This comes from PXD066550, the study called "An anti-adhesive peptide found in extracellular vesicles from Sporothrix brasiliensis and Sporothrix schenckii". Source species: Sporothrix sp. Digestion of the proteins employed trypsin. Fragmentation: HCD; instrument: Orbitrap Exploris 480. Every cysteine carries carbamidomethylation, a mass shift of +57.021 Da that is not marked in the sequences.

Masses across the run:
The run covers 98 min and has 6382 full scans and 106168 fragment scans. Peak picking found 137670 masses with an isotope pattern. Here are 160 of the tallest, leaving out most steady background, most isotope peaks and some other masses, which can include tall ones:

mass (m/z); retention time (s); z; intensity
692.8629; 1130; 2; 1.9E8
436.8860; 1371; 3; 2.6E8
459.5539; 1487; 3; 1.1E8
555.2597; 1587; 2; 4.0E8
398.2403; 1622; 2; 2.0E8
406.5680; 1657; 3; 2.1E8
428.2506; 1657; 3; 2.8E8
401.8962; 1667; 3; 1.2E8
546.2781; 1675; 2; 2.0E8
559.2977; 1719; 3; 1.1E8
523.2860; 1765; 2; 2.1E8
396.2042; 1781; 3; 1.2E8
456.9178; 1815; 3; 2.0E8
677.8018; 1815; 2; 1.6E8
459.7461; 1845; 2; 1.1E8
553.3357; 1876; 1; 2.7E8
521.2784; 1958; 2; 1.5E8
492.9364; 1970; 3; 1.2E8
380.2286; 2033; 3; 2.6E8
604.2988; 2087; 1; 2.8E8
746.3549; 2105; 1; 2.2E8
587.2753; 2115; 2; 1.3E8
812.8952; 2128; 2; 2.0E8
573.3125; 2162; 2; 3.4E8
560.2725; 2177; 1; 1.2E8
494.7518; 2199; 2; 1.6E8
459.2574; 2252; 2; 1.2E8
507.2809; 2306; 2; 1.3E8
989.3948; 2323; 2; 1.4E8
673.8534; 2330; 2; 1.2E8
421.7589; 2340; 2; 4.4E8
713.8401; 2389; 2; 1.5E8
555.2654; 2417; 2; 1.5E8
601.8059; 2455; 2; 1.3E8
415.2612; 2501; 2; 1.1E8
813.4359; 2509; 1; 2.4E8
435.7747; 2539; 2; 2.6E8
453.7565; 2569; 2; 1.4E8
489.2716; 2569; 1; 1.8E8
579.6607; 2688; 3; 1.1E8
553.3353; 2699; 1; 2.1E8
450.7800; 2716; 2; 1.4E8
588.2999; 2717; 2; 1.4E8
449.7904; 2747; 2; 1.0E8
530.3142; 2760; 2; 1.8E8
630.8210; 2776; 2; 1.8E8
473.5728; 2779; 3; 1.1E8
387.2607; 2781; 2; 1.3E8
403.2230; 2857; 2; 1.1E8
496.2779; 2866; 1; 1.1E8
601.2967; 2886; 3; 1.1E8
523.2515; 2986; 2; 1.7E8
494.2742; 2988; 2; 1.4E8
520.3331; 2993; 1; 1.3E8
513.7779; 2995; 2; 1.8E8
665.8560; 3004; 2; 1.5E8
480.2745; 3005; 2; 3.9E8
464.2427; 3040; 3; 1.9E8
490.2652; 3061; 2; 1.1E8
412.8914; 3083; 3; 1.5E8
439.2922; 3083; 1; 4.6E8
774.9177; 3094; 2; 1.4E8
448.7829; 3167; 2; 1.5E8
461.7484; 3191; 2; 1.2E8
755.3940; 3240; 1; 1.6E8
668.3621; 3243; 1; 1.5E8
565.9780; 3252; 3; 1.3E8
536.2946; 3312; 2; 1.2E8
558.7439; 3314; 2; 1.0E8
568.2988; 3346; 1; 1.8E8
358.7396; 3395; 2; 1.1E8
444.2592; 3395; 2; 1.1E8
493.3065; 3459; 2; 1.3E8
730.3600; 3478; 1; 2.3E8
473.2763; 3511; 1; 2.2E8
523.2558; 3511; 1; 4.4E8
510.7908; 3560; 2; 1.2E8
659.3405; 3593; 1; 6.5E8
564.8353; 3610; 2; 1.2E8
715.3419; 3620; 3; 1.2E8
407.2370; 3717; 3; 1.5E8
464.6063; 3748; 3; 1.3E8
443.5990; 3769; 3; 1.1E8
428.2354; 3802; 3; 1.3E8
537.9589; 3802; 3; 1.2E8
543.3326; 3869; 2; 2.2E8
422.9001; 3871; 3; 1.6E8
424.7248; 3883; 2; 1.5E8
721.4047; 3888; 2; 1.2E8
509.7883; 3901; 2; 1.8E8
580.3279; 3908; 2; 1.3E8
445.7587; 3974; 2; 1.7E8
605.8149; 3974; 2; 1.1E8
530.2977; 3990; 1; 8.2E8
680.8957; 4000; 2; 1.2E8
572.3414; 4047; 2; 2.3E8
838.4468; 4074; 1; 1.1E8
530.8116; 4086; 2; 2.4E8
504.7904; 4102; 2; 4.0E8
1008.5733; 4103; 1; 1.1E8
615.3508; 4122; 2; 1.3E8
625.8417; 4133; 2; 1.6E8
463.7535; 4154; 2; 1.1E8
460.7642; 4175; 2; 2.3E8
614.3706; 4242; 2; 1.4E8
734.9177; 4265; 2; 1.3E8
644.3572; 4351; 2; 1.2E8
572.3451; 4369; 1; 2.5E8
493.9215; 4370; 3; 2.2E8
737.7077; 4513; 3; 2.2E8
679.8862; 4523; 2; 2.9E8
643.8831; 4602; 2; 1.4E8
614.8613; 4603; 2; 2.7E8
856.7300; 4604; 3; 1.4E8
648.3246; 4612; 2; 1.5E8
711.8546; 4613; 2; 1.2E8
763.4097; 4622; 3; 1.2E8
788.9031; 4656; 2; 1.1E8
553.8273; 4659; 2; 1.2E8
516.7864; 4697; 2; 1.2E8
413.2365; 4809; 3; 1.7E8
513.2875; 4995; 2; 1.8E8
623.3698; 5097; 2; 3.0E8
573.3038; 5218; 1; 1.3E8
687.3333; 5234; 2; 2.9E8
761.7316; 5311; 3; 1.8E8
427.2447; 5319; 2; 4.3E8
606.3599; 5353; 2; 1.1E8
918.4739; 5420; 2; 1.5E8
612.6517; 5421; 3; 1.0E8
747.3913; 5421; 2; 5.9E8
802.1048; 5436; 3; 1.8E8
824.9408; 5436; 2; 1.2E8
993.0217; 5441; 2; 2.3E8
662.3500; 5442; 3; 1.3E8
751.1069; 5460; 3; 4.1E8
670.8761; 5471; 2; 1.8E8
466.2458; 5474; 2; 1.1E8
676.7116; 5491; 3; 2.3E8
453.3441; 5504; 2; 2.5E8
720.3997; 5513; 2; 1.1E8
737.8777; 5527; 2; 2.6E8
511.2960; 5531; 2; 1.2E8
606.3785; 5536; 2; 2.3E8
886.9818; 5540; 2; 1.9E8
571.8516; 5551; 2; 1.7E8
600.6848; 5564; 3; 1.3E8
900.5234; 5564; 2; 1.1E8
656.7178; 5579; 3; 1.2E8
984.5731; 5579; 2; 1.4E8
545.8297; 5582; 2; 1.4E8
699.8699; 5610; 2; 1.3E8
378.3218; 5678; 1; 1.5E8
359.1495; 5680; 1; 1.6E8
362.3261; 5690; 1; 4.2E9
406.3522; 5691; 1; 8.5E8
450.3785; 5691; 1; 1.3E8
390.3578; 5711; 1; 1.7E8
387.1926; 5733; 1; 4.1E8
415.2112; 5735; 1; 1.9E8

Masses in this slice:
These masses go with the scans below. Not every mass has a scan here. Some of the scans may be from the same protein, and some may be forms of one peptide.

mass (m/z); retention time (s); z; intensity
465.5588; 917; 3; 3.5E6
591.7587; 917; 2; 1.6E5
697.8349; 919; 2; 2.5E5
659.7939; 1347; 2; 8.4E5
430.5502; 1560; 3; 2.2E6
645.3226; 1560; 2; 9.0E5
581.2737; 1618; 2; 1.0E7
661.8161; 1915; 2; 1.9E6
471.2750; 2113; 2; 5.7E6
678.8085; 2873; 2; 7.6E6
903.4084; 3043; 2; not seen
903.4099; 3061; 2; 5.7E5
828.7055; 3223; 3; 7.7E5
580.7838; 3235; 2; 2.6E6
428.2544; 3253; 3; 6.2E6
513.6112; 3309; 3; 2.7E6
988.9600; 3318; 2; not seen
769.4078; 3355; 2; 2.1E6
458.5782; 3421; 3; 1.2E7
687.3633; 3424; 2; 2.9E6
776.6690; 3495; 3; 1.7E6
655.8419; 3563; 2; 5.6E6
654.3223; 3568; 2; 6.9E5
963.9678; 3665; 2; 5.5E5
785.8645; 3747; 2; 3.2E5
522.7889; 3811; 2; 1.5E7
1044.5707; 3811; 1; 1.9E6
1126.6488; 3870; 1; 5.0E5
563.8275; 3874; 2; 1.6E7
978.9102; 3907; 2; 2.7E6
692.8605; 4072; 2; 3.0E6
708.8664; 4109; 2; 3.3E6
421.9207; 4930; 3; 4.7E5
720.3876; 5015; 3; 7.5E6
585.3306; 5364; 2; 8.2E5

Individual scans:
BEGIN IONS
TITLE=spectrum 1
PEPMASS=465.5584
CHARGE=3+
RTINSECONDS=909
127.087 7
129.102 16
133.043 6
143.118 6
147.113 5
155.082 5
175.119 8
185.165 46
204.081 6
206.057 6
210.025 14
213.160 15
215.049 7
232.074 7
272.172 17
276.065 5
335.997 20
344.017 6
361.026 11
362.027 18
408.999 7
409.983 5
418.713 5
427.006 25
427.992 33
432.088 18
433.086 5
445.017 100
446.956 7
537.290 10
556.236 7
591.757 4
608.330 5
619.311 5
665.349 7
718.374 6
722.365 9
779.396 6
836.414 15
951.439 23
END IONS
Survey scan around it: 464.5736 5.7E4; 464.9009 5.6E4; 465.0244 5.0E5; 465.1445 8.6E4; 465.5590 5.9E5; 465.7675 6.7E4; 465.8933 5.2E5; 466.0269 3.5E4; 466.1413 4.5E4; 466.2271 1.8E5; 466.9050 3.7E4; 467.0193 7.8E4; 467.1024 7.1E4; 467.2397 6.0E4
Best match: IVACDGGGGAAGHPR
Certainty: 99%
Close rivals: none in contention
Peak assignments:
  133.04 Imm-C(cam)
  175.12 y1
  185.17 a2
  213.16 b2
  272.17 y2
  418.71 y10^2
  537.29 y5
  556.24 y12^2
  591.76 y13^2
  608.33 y6
  665.35 y7
  722.37 y8
  779.40 y9
  836.41 y10
  951.44 y11

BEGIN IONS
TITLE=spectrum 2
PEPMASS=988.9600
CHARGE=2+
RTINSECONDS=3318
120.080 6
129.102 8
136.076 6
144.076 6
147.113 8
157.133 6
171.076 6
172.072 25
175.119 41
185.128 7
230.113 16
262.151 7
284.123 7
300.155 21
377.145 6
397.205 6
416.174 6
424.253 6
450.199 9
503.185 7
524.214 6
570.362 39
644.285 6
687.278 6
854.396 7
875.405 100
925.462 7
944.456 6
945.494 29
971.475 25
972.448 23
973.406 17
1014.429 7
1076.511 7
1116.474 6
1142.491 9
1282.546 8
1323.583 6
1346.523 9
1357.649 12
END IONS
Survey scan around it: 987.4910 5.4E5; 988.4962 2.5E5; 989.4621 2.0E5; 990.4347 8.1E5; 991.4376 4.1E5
Best match: [Carbamyl]-QFDSVDEEADVEPPTKK
Certainty: 40%
Close rivals: none in contention
Peak assignments:
  120.08 Imm-F
  129.10 y1-H2O
  144.08 a1
  147.11 y1
  172.07 b1
  503.19 b4-H2O
  570.36 y5
  1357.65 y12

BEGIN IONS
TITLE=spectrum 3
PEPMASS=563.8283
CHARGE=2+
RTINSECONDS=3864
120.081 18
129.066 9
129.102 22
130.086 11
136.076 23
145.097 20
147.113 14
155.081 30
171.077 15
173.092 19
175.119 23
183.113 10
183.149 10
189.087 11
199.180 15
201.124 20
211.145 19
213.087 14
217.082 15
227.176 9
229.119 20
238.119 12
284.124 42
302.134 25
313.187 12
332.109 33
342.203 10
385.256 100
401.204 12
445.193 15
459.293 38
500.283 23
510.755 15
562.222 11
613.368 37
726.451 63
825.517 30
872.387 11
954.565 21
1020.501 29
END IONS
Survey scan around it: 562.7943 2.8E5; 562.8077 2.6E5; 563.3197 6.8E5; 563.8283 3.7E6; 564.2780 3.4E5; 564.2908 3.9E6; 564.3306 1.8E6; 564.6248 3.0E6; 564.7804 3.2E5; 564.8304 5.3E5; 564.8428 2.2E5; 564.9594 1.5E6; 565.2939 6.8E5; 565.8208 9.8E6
Best match: ATEVLLDPIR
Certainty: 99%
Close rivals: none in contention
Peak assignments:
  145.10 a2
  155.08 b2-H2O
  173.09 b2
  175.12 y1
  183.15 internal PI-CO
  199.18 internal LL-CO
  201.12 internal EV-CO
  211.15 internal PI
  213.09 internal DP
  227.18 internal LL
  229.12 internal EV
  284.12 b3-H2O
  302.13 b3
  342.20 internal EVL
  385.26 y3
  401.20 b4
  500.28 y4
  613.37 y5
  726.45 y6
  825.52 y7
  954.57 y8

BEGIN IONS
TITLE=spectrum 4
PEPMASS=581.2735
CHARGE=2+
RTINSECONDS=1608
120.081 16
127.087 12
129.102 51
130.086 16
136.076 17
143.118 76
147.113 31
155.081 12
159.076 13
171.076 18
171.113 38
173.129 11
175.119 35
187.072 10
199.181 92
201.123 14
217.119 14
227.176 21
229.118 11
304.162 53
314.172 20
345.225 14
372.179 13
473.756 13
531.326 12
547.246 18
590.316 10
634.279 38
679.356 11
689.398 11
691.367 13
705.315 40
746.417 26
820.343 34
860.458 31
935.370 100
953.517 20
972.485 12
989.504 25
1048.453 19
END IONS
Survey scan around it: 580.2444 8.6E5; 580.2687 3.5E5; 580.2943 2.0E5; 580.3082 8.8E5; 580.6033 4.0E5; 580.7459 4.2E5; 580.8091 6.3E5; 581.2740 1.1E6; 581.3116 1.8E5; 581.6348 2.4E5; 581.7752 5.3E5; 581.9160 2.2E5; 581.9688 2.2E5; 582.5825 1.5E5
Best match: LLDDASAGDER
Certainty: 99%
Close rivals: none in contention
Peak assignments:
  159.08 internal AS
  175.12 y1
  187.07 internal DA
  199.18 a2
  201.12 internal LD-CO
  227.18 b2
  229.12 internal LD
  304.16 y2
  547.25 y5
  634.28 y6
  705.32 y7
  820.34 y8
  935.37 y9
  1048.45 y10
Probable second peptide in the scan: AVENGGTSVGIR/2 at m/z 580.31, with b2 171.11, y3 345.23, y5 531.33, y7 689.40, y8 746.42, y9 860.46, y10 989.50

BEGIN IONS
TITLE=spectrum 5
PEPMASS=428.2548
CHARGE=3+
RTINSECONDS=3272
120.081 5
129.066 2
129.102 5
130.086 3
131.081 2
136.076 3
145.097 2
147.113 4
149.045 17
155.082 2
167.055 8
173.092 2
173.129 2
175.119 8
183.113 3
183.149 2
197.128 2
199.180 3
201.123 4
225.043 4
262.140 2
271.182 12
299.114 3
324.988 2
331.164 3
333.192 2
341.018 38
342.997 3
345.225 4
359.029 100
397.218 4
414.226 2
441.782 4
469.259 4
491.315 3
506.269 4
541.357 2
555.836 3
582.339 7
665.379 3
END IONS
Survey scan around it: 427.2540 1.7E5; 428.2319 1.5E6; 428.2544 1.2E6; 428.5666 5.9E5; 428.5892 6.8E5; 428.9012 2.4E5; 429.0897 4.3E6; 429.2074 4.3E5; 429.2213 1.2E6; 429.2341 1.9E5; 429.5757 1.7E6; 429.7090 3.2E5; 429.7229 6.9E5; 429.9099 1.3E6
Against scan 3, this peptide measures about 156.10 Da heavier. Recurring here: scan 3's b2 and y1. Shifted by that mass: scan 3's y3 to 541.36 (y4 here).
Best match: ATEVLLDPIRR
Certainty: 80%
Close rivals: none in contention
Peak assignments:
  145.10 a2
  155.08 b2-H2O
  173.09 b2
  175.12 y1
  271.18 y4^2
  441.78 y7^2
  491.32 y8^2
  541.36 y4
  555.84 y9^2

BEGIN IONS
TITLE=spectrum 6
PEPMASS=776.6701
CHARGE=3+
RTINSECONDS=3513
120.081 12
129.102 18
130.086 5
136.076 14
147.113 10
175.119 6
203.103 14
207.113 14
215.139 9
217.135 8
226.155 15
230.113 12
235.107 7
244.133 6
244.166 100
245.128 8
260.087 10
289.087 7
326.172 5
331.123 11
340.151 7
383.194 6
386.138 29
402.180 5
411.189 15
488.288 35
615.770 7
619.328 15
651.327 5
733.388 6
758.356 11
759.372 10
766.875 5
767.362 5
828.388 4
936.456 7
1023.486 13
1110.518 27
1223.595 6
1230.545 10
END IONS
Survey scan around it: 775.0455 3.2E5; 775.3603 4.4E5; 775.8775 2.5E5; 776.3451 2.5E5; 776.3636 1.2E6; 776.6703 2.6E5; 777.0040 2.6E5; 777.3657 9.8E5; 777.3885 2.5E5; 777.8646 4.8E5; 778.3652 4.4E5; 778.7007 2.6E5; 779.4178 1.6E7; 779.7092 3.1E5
Best match: SFEYLDEDVPDDNENRDQK
Certainty: 60%
Close rivals: none in contention
Peak assignments:
  120.08 Imm-F
  129.10 y1-H2O
  130.09 y1-NH3
  136.08 Imm-Y
  147.11 y1
  207.11 a2
  235.11 b2
  615.77 y10^2
  1230.55 y10

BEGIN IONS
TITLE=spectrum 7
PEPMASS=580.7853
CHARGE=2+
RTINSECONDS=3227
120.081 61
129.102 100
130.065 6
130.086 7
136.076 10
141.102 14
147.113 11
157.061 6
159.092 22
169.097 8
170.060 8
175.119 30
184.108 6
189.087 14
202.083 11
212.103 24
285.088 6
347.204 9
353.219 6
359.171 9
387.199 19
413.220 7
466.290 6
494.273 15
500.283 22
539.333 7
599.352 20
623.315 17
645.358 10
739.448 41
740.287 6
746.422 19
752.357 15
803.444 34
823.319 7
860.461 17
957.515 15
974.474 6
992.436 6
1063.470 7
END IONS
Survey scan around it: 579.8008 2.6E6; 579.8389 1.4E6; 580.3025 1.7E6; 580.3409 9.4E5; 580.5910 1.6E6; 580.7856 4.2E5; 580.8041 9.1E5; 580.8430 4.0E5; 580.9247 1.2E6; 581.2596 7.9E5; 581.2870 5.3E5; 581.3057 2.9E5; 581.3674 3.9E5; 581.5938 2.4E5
Best match: WDDVAGLEGAK
Certainty: 90%
Close rivals: none in contention
Peak assignments:
  129.10 y1-H2O
  130.09 y1-NH3
  147.11 y1
  159.09 Imm-W
  645.36 y7
  974.47 y10
Probable second peptide in the scan: SEHQEETFEEFTAR/3 at m/z 580.59, with y1 175.12, y3 347.20, y4 494.27, y5 623.32, b6 740.29, y6 752.36

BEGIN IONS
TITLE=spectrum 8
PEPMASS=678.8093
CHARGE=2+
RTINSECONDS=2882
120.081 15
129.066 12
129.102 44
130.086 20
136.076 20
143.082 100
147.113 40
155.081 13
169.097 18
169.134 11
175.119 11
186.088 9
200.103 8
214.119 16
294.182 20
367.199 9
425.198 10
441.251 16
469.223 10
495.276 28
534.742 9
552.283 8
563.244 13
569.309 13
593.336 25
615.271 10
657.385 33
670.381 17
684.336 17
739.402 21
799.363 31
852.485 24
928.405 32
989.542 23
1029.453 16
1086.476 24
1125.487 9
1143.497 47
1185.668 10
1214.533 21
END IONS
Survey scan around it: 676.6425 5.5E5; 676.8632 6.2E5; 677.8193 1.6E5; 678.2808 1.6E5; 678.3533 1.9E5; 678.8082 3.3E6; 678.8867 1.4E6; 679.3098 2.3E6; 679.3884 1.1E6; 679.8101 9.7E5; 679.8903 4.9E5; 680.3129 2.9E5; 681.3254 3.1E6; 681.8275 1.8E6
Best match: AAAGGTEDDQFFK
Certainty: 99%
Close rivals: none in contention
Peak assignments:
  120.08 Imm-F
  129.07 internal AG
  129.10 y1-H2O
  130.09 y1-NH3
  143.08 b2
  147.11 y1
  186.09 internal AGG
  200.10 internal AAG
  214.12 b3
  294.18 y2
  441.25 y3
  534.74 y9-H2O^2
  552.28 y4-NH3
  563.24 y10-H2O^2
  569.31 y4
  684.34 y5
  799.36 y6
  928.41 y7
  1029.45 y8
  1086.48 y9
  1125.49 y10-H2O
  1143.50 y10
  1214.53 y11

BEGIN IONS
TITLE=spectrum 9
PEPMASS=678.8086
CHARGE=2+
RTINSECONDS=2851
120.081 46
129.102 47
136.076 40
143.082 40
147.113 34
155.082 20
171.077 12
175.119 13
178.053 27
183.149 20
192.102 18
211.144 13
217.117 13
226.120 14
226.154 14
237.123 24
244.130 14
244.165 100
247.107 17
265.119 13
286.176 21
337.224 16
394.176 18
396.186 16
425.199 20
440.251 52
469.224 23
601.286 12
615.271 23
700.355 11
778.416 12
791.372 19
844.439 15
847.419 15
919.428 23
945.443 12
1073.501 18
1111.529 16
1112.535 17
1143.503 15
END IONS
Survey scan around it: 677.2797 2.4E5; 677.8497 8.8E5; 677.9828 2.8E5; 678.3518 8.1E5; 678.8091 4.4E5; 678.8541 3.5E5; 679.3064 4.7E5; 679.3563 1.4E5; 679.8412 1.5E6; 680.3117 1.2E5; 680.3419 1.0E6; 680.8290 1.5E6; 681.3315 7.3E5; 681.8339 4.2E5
The same precursor as scan 8. Shared peaks include scan 8's b2, y1 and y10.
Best match: AAAGGTEDDQFFK
Certainty: 90%
Close rivals: none in contention
Peak assignments:
  120.08 Imm-F
  129.10 y1-H2O
  143.08 b2
  147.11 y1
  1143.50 y10

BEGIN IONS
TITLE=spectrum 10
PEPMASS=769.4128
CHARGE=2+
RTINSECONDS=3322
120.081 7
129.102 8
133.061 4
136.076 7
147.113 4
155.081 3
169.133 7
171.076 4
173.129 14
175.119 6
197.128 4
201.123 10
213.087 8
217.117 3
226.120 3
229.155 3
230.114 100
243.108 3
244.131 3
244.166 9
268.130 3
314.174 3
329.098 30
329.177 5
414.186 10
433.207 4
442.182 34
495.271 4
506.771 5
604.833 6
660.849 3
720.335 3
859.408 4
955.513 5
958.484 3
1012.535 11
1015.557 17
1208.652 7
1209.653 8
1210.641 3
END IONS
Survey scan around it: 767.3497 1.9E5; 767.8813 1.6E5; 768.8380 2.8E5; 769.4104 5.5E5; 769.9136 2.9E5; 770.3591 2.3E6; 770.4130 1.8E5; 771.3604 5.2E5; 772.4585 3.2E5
Best match: SLEPVGPQYLAHAR
Certainty: 90%
Close rivals: none in contention
Peak assignments:
  136.08 Imm-Y
  173.13 a2
  175.12 y1
  201.12 b2
  506.77 y9^2
  604.83 y11^2
  955.51 y8
  1012.54 y9
  1208.65 y11
  1209.65 y11 M+1

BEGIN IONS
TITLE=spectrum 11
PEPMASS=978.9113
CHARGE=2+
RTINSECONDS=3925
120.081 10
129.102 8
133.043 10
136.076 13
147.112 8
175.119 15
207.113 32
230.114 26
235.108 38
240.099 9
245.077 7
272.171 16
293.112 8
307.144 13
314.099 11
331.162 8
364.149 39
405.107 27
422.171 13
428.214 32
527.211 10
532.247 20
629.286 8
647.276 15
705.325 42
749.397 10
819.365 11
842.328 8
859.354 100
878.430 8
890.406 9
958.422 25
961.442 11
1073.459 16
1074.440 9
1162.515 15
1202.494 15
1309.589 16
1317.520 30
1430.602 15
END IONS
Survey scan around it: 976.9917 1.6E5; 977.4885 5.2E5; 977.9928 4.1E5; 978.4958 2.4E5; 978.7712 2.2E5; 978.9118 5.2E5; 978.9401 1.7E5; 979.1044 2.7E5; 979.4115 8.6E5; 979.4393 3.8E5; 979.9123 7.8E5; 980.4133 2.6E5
Best match: SFEYLDEDVPDDNENR
Certainty: 99%
Close rivals: none in contention
Peak assignments:
  120.08 Imm-F
  136.08 Imm-Y
  175.12 y1
  207.11 a2
  235.11 b2
  245.08 internal DE
  293.11 internal EY
  364.15 b3
  527.21 b4
  532.25 y4
  647.28 y5
  842.33 y7-NH3
  859.35 y7
  958.42 y8
  1073.46 y9
  1202.49 y10
  1317.52 y11
  1430.60 y12

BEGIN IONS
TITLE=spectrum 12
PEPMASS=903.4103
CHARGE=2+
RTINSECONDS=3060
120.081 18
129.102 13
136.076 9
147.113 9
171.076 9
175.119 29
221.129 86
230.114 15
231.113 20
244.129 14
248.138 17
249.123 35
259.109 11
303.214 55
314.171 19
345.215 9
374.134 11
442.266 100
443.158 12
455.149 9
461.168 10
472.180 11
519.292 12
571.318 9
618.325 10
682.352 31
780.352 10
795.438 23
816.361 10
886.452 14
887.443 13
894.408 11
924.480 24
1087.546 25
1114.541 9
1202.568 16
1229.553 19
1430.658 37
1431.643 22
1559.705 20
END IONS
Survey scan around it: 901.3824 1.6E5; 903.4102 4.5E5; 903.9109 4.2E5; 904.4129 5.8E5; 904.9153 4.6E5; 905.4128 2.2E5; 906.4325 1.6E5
Best match: QFDSVDEEADVEPPTK
Certainty: 90%
Close rivals: none in contention
Peak assignments:
  120.08 Imm-F
  129.10 y1-H2O
  147.11 y1
  248.14 a2
  259.11 b2-NH3
  345.22 y3
  374.13 b3-NH3
  442.27 y4
  461.17 b4-NH3
  571.32 y5
  894.41 precursor-H2O^2
  1114.54 y10
  1229.55 y11

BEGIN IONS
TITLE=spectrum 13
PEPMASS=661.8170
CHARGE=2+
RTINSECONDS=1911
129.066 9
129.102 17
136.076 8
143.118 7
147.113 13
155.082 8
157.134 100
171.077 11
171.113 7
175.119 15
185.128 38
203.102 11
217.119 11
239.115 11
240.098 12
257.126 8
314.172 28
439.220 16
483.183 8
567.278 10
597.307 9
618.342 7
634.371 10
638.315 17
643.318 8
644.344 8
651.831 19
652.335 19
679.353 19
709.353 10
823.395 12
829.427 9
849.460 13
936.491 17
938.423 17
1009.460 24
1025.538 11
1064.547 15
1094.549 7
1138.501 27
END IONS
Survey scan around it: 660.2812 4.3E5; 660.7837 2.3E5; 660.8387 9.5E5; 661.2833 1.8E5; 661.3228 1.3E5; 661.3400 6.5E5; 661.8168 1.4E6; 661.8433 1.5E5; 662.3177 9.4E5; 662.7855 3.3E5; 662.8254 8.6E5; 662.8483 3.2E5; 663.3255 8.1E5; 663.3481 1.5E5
Best match: not identified

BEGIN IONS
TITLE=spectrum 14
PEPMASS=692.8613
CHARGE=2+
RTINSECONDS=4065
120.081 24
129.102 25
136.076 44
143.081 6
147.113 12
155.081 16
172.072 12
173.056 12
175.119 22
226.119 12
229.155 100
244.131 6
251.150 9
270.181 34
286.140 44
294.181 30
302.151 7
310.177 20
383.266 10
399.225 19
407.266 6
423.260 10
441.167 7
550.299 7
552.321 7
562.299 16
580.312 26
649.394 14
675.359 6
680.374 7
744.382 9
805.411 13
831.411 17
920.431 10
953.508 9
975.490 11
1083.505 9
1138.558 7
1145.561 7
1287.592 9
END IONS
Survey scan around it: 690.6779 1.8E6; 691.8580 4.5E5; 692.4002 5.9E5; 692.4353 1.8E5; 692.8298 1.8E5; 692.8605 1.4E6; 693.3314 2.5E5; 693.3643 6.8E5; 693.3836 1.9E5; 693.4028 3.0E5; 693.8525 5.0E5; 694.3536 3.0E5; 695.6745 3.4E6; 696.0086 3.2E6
Best match: HLESLPQTSYPL
Certainty: 90%
Close rivals: none in contention
Peak assignments:
  136.08 Imm-Y
  229.16 y2
  251.15 b2
  562.30 b5-H2O
  580.31 b5
  805.41 b7
  975.49 b9-H2O
  1138.56 b10-H2O

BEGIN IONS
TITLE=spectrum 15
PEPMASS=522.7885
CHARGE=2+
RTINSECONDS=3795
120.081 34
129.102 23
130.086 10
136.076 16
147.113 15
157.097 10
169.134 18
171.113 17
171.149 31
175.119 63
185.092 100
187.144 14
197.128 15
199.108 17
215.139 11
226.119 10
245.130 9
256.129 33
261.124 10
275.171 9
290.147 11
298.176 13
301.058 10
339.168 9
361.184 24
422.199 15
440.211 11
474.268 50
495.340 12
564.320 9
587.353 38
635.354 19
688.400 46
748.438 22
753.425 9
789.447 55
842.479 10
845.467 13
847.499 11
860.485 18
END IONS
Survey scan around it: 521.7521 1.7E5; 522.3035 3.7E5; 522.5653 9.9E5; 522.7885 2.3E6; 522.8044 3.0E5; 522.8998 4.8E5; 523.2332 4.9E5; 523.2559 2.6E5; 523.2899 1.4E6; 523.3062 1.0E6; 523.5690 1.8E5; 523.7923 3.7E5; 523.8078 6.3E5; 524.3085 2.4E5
Best match: [Acetyl]-AAATTLIADR
Certainty: 99%
Close rivals: none in contention
Peak assignments:
  157.10 a2
  175.12 y1
  185.09 b2
  187.14 internal TL-CO
  197.13 internal TL-H2O
  215.14 internal TL
  256.13 b3
  290.15 y2
  339.17 b4-H2O
  361.18 y3
  440.21 b5-H2O
  474.27 y4
  587.35 y5
  688.40 y6
  789.45 y7
  842.48 y8-H2O
  860.49 y8
Probable second peptide in the scan: TPVLAAFAAGK/2 at m/z 523.31, with y1 147.11, b2 199.11, y3 275.17, b3 298.18, y7 635.35, y8 748.44, y9 847.50

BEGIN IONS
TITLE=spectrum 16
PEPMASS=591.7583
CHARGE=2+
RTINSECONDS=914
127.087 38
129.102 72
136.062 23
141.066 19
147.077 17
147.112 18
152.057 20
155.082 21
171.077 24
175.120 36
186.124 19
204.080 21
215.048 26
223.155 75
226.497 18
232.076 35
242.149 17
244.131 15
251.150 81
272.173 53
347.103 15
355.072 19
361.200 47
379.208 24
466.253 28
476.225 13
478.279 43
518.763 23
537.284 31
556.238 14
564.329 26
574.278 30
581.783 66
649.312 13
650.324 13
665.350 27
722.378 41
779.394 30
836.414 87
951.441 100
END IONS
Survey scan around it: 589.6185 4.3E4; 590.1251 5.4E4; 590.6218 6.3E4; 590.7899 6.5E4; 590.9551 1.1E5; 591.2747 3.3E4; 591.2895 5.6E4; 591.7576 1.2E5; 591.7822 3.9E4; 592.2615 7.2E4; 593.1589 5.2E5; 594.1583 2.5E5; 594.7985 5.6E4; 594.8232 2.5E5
Relative to scan 1, this peptide measures about 212.15 Da lighter. The two peak together, so the shorter may have broken off the longer in the ion source. Recurring here: scan 1's y1, y2, y7, y8, y9, y10, y11 and y12^2.
Best match: ACDGGGGAAGHPR
Certainty: 99%
Close rivals: none in contention
Peak assignments:
  175.12 y1
  204.08 a2
  232.08 b2
  272.17 y2
  347.10 b3
  466.25 y4
  476.23 y11^2
  556.24 y12^2
  665.35 y7
  722.38 y8
  779.39 y9
  836.41 y10
  951.44 y11

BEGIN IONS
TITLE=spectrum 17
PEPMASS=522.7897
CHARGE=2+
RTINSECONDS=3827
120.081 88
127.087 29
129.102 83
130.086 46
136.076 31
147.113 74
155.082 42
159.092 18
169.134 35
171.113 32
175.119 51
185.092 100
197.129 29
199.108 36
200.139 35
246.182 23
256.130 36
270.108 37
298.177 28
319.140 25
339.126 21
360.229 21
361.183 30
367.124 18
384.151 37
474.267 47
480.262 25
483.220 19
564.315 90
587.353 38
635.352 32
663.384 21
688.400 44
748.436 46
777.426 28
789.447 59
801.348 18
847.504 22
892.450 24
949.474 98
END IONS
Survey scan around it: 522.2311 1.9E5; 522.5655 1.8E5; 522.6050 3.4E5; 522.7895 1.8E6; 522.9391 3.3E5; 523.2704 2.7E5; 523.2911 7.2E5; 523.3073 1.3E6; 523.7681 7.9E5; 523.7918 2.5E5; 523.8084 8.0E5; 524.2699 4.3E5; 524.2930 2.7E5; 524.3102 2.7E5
The same precursor as scan 15. Recurring here: scan 15's b2, b3, y1, y3, y4, y5, y6 and y7.
Best match: [Acetyl]-AAATTLIADR
Certainty: 99%
Close rivals: none in contention
Peak assignments:
  175.12 y1
  185.09 b2
  256.13 b3
  361.18 y3
  474.27 y4
  587.35 y5
  688.40 y6
  789.45 y7
Probable second peptide in the scan: TPVLAAFAAGK/2 at m/z 523.31, with y1 147.11, b2 199.11, b3 298.18, y6 564.32, y7 635.35, y8 748.44, y9 847.50

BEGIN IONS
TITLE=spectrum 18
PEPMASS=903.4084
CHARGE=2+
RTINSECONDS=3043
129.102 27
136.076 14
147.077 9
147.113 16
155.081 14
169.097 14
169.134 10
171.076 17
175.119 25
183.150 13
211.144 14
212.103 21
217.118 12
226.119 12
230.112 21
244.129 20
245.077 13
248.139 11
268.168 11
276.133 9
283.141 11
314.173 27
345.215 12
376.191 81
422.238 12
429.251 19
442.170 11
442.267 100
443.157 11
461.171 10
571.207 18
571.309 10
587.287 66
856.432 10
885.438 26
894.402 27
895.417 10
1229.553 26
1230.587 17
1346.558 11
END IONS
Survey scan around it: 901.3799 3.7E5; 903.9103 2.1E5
Same precursor as scan 12 and at about the same time. The peaks in common include that scan's y1, y3, y4, y5 and y11.
Best match: QFDSVDEEADVEPPTK
Certainty: 90%
Close rivals: none in contention
Peak assignments:
  129.10 y1-H2O
  147.11 y1
  248.14 a2
  276.13 b2
  345.22 y3
  442.27 y4
  461.17 b4-NH3
  571.31 y5
  856.43 y8
  894.40 precursor-H2O^2
  1229.55 y11

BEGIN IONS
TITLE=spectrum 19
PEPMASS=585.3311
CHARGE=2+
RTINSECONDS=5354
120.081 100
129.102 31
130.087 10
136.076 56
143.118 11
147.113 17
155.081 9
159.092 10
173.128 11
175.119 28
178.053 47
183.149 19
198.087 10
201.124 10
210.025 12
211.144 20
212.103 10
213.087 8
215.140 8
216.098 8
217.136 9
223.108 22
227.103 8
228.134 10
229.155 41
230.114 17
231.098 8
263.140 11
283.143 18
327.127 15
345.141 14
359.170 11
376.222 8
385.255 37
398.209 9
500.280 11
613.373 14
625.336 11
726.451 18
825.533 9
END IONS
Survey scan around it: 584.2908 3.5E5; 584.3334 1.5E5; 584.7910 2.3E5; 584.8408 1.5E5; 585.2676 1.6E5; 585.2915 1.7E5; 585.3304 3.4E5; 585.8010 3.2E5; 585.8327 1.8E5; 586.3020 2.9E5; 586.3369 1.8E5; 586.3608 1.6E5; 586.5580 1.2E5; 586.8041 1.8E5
Against scan 3, the neutral mass is about 43.01 Da heavier. Recurring here: that scan's y1, y3, y4, y5 and y6. Moved by the same mass: that scan's b2 to 216.10, b3 to 345.14.
Best match: [Carbamyl]-ATEVLLDPIR
Certainty: 85%
Close rivals: none in contention
Peak assignments:
  175.12 y1
  198.09 b2-H2O
  216.10 b2
  327.13 b3-H2O
  345.14 b3
  385.26 y3
  500.28 y4
  613.37 y5
  726.45 y6

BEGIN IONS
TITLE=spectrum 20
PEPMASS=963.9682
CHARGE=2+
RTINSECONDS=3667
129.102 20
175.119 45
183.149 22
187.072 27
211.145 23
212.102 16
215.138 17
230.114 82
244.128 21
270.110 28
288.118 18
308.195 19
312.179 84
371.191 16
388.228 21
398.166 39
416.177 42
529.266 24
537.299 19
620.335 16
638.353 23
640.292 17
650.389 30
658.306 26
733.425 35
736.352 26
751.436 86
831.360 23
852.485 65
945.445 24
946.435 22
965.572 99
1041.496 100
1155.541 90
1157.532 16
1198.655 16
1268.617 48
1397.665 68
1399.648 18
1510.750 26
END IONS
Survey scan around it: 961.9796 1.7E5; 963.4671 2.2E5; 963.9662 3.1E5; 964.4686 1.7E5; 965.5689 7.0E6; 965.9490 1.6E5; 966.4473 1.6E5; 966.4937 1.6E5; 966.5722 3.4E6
Best match: DATQIEINPLSETSDHR picked at isotope +1
Certainty: 99%
Close rivals: none in contention
Peak assignments:
  175.12 y1
  183.15 internal PL-CO
  187.07 b2
  211.15 internal PL
  212.10 internal NP
  230.11 internal TQ
  270.11 b3-H2O
  288.12 b3
  312.18 y2
  371.19 internal QIE
  398.17 b4-H2O
  416.18 b4
  529.27 b5
  640.29 b6-H2O
  658.31 b6
  831.36 y7
  1041.50 y9
  1155.54 y10
  1268.62 y11
  1397.67 y12
  1510.75 y13

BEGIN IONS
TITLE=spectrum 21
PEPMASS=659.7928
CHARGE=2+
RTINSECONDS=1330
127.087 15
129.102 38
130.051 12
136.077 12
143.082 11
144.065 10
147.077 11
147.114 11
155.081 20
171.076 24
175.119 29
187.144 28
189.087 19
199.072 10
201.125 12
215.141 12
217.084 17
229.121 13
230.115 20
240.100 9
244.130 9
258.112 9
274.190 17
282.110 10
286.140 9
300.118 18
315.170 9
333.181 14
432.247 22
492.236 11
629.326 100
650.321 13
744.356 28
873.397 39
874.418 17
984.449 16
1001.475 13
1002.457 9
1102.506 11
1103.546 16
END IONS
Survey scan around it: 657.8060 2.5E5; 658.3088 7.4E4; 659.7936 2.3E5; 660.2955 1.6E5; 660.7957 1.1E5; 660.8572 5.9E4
Best match: DTTQEDPEEVR
Certainty: 99%
Close rivals: none in contention
Peak assignments:
  175.12 y1
  189.09 a2
  199.07 b2-H2O
  201.13 internal EV-CO
  217.08 b2
  229.12 internal EV
  230.12 internal TQ
  240.10 internal QE-H2O
  258.11 internal QE
  274.19 y2
  300.12 b3-H2O
  315.17 y5^2
  629.33 y5
  744.36 y6
  873.40 y7
  1102.51 y9

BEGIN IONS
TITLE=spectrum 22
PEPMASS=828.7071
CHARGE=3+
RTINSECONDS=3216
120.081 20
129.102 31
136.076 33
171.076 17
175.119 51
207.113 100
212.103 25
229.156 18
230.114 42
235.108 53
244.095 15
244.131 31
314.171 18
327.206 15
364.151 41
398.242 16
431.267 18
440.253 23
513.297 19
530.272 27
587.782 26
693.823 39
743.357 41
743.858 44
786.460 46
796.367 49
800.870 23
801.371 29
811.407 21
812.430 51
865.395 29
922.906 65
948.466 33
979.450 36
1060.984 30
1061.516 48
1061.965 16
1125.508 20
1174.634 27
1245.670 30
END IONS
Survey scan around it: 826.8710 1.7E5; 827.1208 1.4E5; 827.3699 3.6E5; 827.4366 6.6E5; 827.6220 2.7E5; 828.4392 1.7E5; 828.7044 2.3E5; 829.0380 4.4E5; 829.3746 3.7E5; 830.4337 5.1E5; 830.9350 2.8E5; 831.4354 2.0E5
Against scan 11, the neutral mass is about 527.29 Da heavier. The peaks in common include scan 11's b2, b3 and y1.
Best match: SFEYLDEDVPDDNENRDQKR
Certainty: 99%
Close rivals: none in contention
Peak assignments:
  120.08 Imm-F
  136.08 Imm-Y
  175.12 y1
  207.11 a2
  235.11 b2
  244.10 internal NE
  364.15 b3
  530.27 y8^2
  587.78 y9^2
  693.82 y11^2
  743.36 y12^2
  743.86 y12^2 M+1
  800.87 y13^2
  801.37 y13^2 M+1
  865.40 y14^2
  922.91 y15^2
  979.45 y16^2
  1060.98 y17^2
  1125.51 y18^2

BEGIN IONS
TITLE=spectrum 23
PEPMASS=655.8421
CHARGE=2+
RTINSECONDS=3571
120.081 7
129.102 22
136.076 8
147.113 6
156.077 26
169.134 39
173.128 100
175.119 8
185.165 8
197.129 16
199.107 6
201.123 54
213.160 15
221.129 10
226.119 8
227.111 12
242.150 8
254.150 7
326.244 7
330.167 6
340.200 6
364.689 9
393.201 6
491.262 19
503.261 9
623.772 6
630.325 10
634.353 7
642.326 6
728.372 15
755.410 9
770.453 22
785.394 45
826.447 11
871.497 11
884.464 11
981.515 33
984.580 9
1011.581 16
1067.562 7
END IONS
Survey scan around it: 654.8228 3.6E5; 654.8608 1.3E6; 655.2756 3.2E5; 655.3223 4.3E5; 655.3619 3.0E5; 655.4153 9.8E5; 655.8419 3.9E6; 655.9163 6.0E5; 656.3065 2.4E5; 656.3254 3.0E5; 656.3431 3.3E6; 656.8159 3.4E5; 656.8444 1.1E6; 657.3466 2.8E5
Relative to scan 10, this peptide measures about 227.14 Da lighter. Recurring here: that scan's b2. Shifted by that mass, divided by the ion's charge: scan 10's y8 to 728.37 (y6 here), y9 to 785.39 (y7 here), y9^2 to 393.20 (y7^2 here), y11 to 981.52 (y9 here), y11^2 to 491.26 (y9^2 here).
Best match: SLEPVGPQYLAH
Certainty: 99%
Close rivals: none in contention
Peak assignments:
  136.08 Imm-Y
  156.08 y1
  169.13 internal PV-CO
  173.13 a2
  197.13 internal PV
  201.12 b2
  226.12 internal PQ
  227.11 y2
  254.15 internal PVG
  330.17 b3
  340.20 y3
  364.69 y6^2
  393.20 y7^2
  491.26 y9^2
  503.26 y4
  642.33 internal PVGPQY
  728.37 y6
  785.39 y7
  884.46 y8
  981.52 y9

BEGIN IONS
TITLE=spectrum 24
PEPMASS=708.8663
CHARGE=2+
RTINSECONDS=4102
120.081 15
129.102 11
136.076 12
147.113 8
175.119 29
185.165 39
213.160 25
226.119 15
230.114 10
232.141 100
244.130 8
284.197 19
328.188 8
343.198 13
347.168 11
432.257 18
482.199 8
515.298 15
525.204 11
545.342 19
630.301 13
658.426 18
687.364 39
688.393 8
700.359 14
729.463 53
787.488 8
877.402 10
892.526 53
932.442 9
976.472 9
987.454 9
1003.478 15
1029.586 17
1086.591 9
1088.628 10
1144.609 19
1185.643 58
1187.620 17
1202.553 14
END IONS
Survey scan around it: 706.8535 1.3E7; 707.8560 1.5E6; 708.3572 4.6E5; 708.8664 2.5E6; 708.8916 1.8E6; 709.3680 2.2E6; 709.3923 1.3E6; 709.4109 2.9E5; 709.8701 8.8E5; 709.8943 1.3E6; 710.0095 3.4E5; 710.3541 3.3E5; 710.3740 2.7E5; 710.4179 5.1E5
Best match: [Carbamyl]-TQDHYAILGLSR
Certainty: 45%
Close rivals: none in contention
Peak assignments:
  136.08 Imm-Y
  175.12 y1
  284.20 internal ILG
  432.26 y4
  515.30 y9^2
  525.20 b4
  545.34 y5
  658.43 y6
  700.36 precursor-NH3^2
  729.46 y7
  892.53 y8
  1029.59 y9
  1144.61 y10

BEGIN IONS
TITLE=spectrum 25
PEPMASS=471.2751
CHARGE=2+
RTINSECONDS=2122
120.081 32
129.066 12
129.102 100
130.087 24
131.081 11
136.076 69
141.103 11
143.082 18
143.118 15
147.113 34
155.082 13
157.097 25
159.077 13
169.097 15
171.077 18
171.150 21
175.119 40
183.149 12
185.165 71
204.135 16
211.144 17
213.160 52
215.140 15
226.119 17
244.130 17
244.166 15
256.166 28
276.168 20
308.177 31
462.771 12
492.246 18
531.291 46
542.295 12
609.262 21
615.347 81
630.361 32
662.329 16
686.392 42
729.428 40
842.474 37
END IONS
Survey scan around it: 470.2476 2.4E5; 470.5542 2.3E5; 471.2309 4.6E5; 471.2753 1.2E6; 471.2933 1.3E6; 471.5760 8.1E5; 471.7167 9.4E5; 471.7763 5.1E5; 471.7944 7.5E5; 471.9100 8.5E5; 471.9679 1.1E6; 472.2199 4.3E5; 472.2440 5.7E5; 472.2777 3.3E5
Best match: VGVAPETLR
Certainty: 99%
Close rivals: none in contention
Peak assignments:
  129.10 a2
  157.10 b2
  175.12 y1
  256.17 b3
  308.18 y5^2
  615.35 y5
  842.47 y8

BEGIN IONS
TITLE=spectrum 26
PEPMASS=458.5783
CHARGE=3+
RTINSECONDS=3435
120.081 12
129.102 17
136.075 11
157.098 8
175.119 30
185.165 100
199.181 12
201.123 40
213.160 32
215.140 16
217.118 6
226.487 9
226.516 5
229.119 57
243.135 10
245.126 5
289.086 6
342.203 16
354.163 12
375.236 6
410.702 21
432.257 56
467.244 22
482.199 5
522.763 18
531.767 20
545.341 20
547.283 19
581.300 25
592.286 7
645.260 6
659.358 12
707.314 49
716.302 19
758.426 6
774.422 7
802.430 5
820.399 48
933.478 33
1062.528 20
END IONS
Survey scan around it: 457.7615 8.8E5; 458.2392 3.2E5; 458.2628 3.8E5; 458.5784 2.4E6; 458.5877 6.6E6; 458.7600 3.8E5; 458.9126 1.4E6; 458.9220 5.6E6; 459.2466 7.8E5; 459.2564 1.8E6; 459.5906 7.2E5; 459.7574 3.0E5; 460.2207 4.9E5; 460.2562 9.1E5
Best match: TQDHYAILGLSR
Certainty: 99%
Close rivals: none in contention
Peak assignments:
  136.08 Imm-Y
  175.12 y1
  245.13 y2-NH3
  375.24 y3
  432.26 y4
  482.20 b4
  545.34 y5
  645.26 b5
  716.30 b6

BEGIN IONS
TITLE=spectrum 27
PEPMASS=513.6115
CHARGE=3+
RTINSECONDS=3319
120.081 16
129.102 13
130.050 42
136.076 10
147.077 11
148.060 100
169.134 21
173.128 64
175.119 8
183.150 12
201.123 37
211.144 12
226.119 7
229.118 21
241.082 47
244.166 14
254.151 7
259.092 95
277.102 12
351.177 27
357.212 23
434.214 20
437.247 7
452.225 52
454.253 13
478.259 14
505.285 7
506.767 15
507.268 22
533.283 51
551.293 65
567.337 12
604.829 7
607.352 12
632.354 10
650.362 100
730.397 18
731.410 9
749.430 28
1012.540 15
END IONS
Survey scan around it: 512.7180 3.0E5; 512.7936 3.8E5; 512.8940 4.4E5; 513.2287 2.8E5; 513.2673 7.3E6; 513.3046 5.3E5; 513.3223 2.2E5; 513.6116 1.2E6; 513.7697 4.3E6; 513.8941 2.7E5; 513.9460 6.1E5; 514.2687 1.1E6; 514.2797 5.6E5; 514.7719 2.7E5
Best match: SLEPVGPQYLAHAR picked at isotope +1
Certainty: 99%
Close rivals: none in contention
Peak assignments:
  136.08 Imm-Y
  173.13 a2
  175.12 y1
  201.12 b2
  254.15 internal PVG
  454.25 y4
  478.26 y8^2
  506.77 y9^2
  507.27 precursor-H2O^3
  567.34 y5
  604.83 y11^2
  730.40 y6
  1012.54 y9

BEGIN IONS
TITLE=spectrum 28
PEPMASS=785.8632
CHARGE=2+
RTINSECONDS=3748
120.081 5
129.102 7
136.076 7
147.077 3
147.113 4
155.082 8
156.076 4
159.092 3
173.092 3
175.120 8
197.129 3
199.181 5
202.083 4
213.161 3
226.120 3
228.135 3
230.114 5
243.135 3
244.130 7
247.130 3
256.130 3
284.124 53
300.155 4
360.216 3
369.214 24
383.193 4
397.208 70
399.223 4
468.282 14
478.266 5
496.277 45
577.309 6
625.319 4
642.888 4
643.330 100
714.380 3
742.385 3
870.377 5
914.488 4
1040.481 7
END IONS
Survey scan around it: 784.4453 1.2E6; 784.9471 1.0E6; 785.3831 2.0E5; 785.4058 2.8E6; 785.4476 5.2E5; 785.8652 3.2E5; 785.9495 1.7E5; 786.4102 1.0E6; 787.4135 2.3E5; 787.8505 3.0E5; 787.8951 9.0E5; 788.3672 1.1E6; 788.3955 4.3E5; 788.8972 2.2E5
Best match: SNTDLGIMQDAYSR
Certainty: 90%
Close rivals: none in contention
Peak assignments:
  136.08 Imm-Y
  175.12 y1
  202.08 b2
  870.38 y7
  1040.48 y9

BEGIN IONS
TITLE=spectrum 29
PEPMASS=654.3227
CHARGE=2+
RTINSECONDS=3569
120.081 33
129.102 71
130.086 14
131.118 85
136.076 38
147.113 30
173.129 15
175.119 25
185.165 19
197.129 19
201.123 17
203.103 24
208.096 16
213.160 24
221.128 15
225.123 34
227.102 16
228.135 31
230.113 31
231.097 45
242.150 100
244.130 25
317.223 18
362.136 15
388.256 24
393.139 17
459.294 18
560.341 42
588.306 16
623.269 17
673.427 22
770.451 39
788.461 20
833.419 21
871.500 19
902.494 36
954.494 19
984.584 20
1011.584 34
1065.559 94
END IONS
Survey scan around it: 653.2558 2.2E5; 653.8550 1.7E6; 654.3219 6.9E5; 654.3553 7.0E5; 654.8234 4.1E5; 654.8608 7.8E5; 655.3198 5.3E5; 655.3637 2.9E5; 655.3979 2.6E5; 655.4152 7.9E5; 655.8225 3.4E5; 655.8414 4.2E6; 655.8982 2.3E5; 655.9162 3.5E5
Best match: TEMLVQMDGVGK
Certainty: 90%
Close rivals: none in contention
Peak assignments:
  129.10 y1-H2O
  130.09 y1-NH3
  147.11 y1
  203.10 a2
  231.10 b2
  362.14 b3
  833.42 y8

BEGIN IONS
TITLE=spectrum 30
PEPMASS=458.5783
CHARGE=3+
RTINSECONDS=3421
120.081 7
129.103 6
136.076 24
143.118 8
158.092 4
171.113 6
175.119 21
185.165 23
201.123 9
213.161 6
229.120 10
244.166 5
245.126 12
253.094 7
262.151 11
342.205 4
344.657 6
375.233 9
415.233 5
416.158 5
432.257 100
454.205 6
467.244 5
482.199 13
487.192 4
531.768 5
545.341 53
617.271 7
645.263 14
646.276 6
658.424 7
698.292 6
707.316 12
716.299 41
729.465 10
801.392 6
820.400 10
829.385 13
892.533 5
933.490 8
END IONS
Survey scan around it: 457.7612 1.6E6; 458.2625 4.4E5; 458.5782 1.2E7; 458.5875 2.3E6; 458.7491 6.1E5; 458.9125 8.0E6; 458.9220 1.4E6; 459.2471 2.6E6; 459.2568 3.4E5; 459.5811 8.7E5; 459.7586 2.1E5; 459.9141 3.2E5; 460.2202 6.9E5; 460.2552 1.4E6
Same precursor as scan 26 and at about the same time. Recurring here: scan 26's b4, b5, b6, y1, y3, y4 and y5.
Best match: TQDHYAILGLSR
Certainty: 99%
Close rivals: none in contention
Peak assignments:
  136.08 Imm-Y
  143.12 internal LG-CO
  158.09 y1-NH3
  171.11 internal LG
  175.12 y1
  201.12 internal LS
  245.13 y2-NH3
  253.09 internal DH
  262.15 y2
  375.23 y3
  415.23 y4-NH3
  416.16 internal DHY
  432.26 y4
  454.21 a4
  482.20 b4
  487.19 internal DHYA
  545.34 y5
  617.27 a5
  645.26 b5
  658.42 y6
  698.29 b6-H2O
  716.30 b6
  729.47 y7
  801.39 a7
  829.39 b7
  892.53 y8

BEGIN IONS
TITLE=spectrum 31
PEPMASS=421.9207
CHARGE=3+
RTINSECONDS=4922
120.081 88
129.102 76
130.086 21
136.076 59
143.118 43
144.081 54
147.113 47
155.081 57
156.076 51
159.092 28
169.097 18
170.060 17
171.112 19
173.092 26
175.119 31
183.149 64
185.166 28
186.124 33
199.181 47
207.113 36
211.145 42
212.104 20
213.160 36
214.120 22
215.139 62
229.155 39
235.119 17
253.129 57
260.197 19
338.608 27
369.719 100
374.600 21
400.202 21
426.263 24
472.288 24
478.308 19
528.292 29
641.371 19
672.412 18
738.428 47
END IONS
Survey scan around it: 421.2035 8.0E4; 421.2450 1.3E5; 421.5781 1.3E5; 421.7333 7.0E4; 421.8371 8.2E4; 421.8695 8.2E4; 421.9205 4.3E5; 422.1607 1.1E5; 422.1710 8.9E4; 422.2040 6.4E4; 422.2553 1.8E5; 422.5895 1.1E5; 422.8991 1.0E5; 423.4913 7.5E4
Best match: EAVLLPIKFPH
Certainty: 99%
Close rivals: none in contention
Peak assignments:
  120.08 Imm-F
  156.08 y1
  173.09 a2
  235.12 y2-H2O
  253.13 y2
  369.72 y6^2
  400.20 y3
  426.26 y7^2
  528.29 y4
  641.37 y5
  738.43 y6

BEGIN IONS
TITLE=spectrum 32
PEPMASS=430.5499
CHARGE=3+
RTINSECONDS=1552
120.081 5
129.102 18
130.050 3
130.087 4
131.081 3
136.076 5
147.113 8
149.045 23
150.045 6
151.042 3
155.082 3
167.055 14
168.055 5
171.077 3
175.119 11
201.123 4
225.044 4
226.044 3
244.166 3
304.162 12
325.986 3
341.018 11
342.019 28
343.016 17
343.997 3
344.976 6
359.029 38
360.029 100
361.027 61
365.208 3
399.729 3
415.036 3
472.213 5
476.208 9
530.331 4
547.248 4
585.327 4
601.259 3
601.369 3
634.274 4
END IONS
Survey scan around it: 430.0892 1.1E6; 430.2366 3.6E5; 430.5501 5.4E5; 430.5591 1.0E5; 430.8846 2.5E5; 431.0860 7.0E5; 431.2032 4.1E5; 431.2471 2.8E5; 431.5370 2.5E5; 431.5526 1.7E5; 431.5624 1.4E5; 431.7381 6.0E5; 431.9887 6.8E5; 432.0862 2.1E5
Relative to scan 4, the neutral mass is about 128.10 Da heavier. Recurring here: scan 4's y1, y2, y5 and y6.
Best match: KLLDDASAGDER
Certainty: 90%
Close rivals: none in contention
Peak assignments:
  175.12 y1
  304.16 y2
  476.21 y4
  547.25 y5
  585.33 b5
  634.27 y6

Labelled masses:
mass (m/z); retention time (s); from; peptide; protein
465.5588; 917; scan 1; IVACDGGGGAAGHPR; Zinc finger CHCC-type domain-containing protein (A0ABP0BMA7)
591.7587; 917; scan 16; ACDGGGGAAGHPR; Zinc finger CHCC-type domain-containing protein (A0ABP0BMA7)
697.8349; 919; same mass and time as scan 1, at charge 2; IVACDGGGGAAGHPR; Zinc finger CHCC-type domain-containing protein (A0ABP0BMA7)
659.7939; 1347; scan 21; DTTQEDPEEVR; LSC2
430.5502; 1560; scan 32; KLLDDASAGDER; zuo1
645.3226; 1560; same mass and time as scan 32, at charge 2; KLLDDASAGDER; zuo1
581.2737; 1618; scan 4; LLDDASAGDER; zuo1
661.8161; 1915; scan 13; no label; -
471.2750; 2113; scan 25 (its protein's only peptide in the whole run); VGVAPETLR; RIB5 (rests on one peptide)
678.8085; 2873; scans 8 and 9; AAAGGTEDDQFFK; zuo1
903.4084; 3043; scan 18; QFDSVDEEADVEPPTK; zuo1
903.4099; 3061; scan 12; QFDSVDEEADVEPPTK; zuo1
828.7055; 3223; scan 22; SFEYLDEDVPDDNENRDQKR; a variant or close relative of zuo1
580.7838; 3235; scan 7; WDDVAGLEGAK; VPS4
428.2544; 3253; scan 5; ATEVLLDPIRR (uncertain); zuo1, if the peptide is right
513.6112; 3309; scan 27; SLEPVGPQYLAHAR picked at isotope +1; zuo1
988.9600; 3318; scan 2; [Carbamyl]-QFDSVDEEADVEPPTKK (only a guess); zuo1, if the peptide is right
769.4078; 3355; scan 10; SLEPVGPQYLAHAR; zuo1
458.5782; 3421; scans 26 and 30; TQDHYAILGLSR; zuo1
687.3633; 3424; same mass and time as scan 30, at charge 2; TQDHYAILGLSR; zuo1
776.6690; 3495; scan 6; SFEYLDEDVPDDNENRDQK (uncertain); a variant or close relative of zuo1, if the peptide is right
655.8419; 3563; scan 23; SLEPVGPQYLAH; zuo1
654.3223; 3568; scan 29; TEMLVQMDGVGK; VPS4
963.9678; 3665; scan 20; DATQIEINPLSETSDHR picked at isotope +1; LSC2
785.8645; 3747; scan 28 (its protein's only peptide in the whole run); SNTDLGIMQDAYSR; HSE1 (rests on one peptide)
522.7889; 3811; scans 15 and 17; [Acetyl]-AAATTLIADR; zuo1
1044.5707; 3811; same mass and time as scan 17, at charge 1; [Acetyl]-AAATTLIADR; zuo1
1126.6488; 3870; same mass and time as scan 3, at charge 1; ATEVLLDPIR; zuo1
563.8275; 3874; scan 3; ATEVLLDPIR; zuo1
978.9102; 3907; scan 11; SFEYLDEDVPDDNENR; a variant or close relative of zuo1
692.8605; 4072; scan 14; HLESLPQTSYPL; Zinc finger CHCC-type domain-containing protein (A0ABP0BMA7)
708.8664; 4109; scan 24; [Carbamyl]-TQDHYAILGLSR (only a guess); zuo1, if the peptide is right
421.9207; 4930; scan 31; EAVLLPIKFPH; VPS4
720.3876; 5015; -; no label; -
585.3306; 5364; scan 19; [Carbamyl]-ATEVLLDPIR; zuo1

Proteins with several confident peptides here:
- Scans 1, 14 and 16: 3 peptides of Zinc finger CHCC-type domain-containing protein (SEUCBS140593_004325, A0ABP0BMA7, Sporothrix eucalyptigena). These scans cover residues 118-132 and 160-171 of its 171 residues.
- Scans 3, 4, 8, 9, 10, 11, 12, 15, 17, 18, 19, 22, 23, 26, 27, 30 and 32: 11 peptides of Zuotin (zuo1, A0ABP0B8J0, Sporothrix eucalyptigena) or of its close relatives. Scans 2, 5, 6 and 24 may belong here too.
- Scans 7, 29 and 31: 3 peptides of Vacuolar protein sorting-associated protein 4 (VPS4, A0ABP0BCM3, Sporothrix eucalyptigena). These scans cover residues 136-146, 151-161 and 258-269 of its 440 residues.
- Scans 20 and 21: 2 peptides of Succinate--CoA ligase [ADP-forming] subunit beta, mitochondrial (LSC2, A0ABP0DVG6, Sporothrix epigloea). These scans cover residues 237-253 and 279-289 of its 449 residues.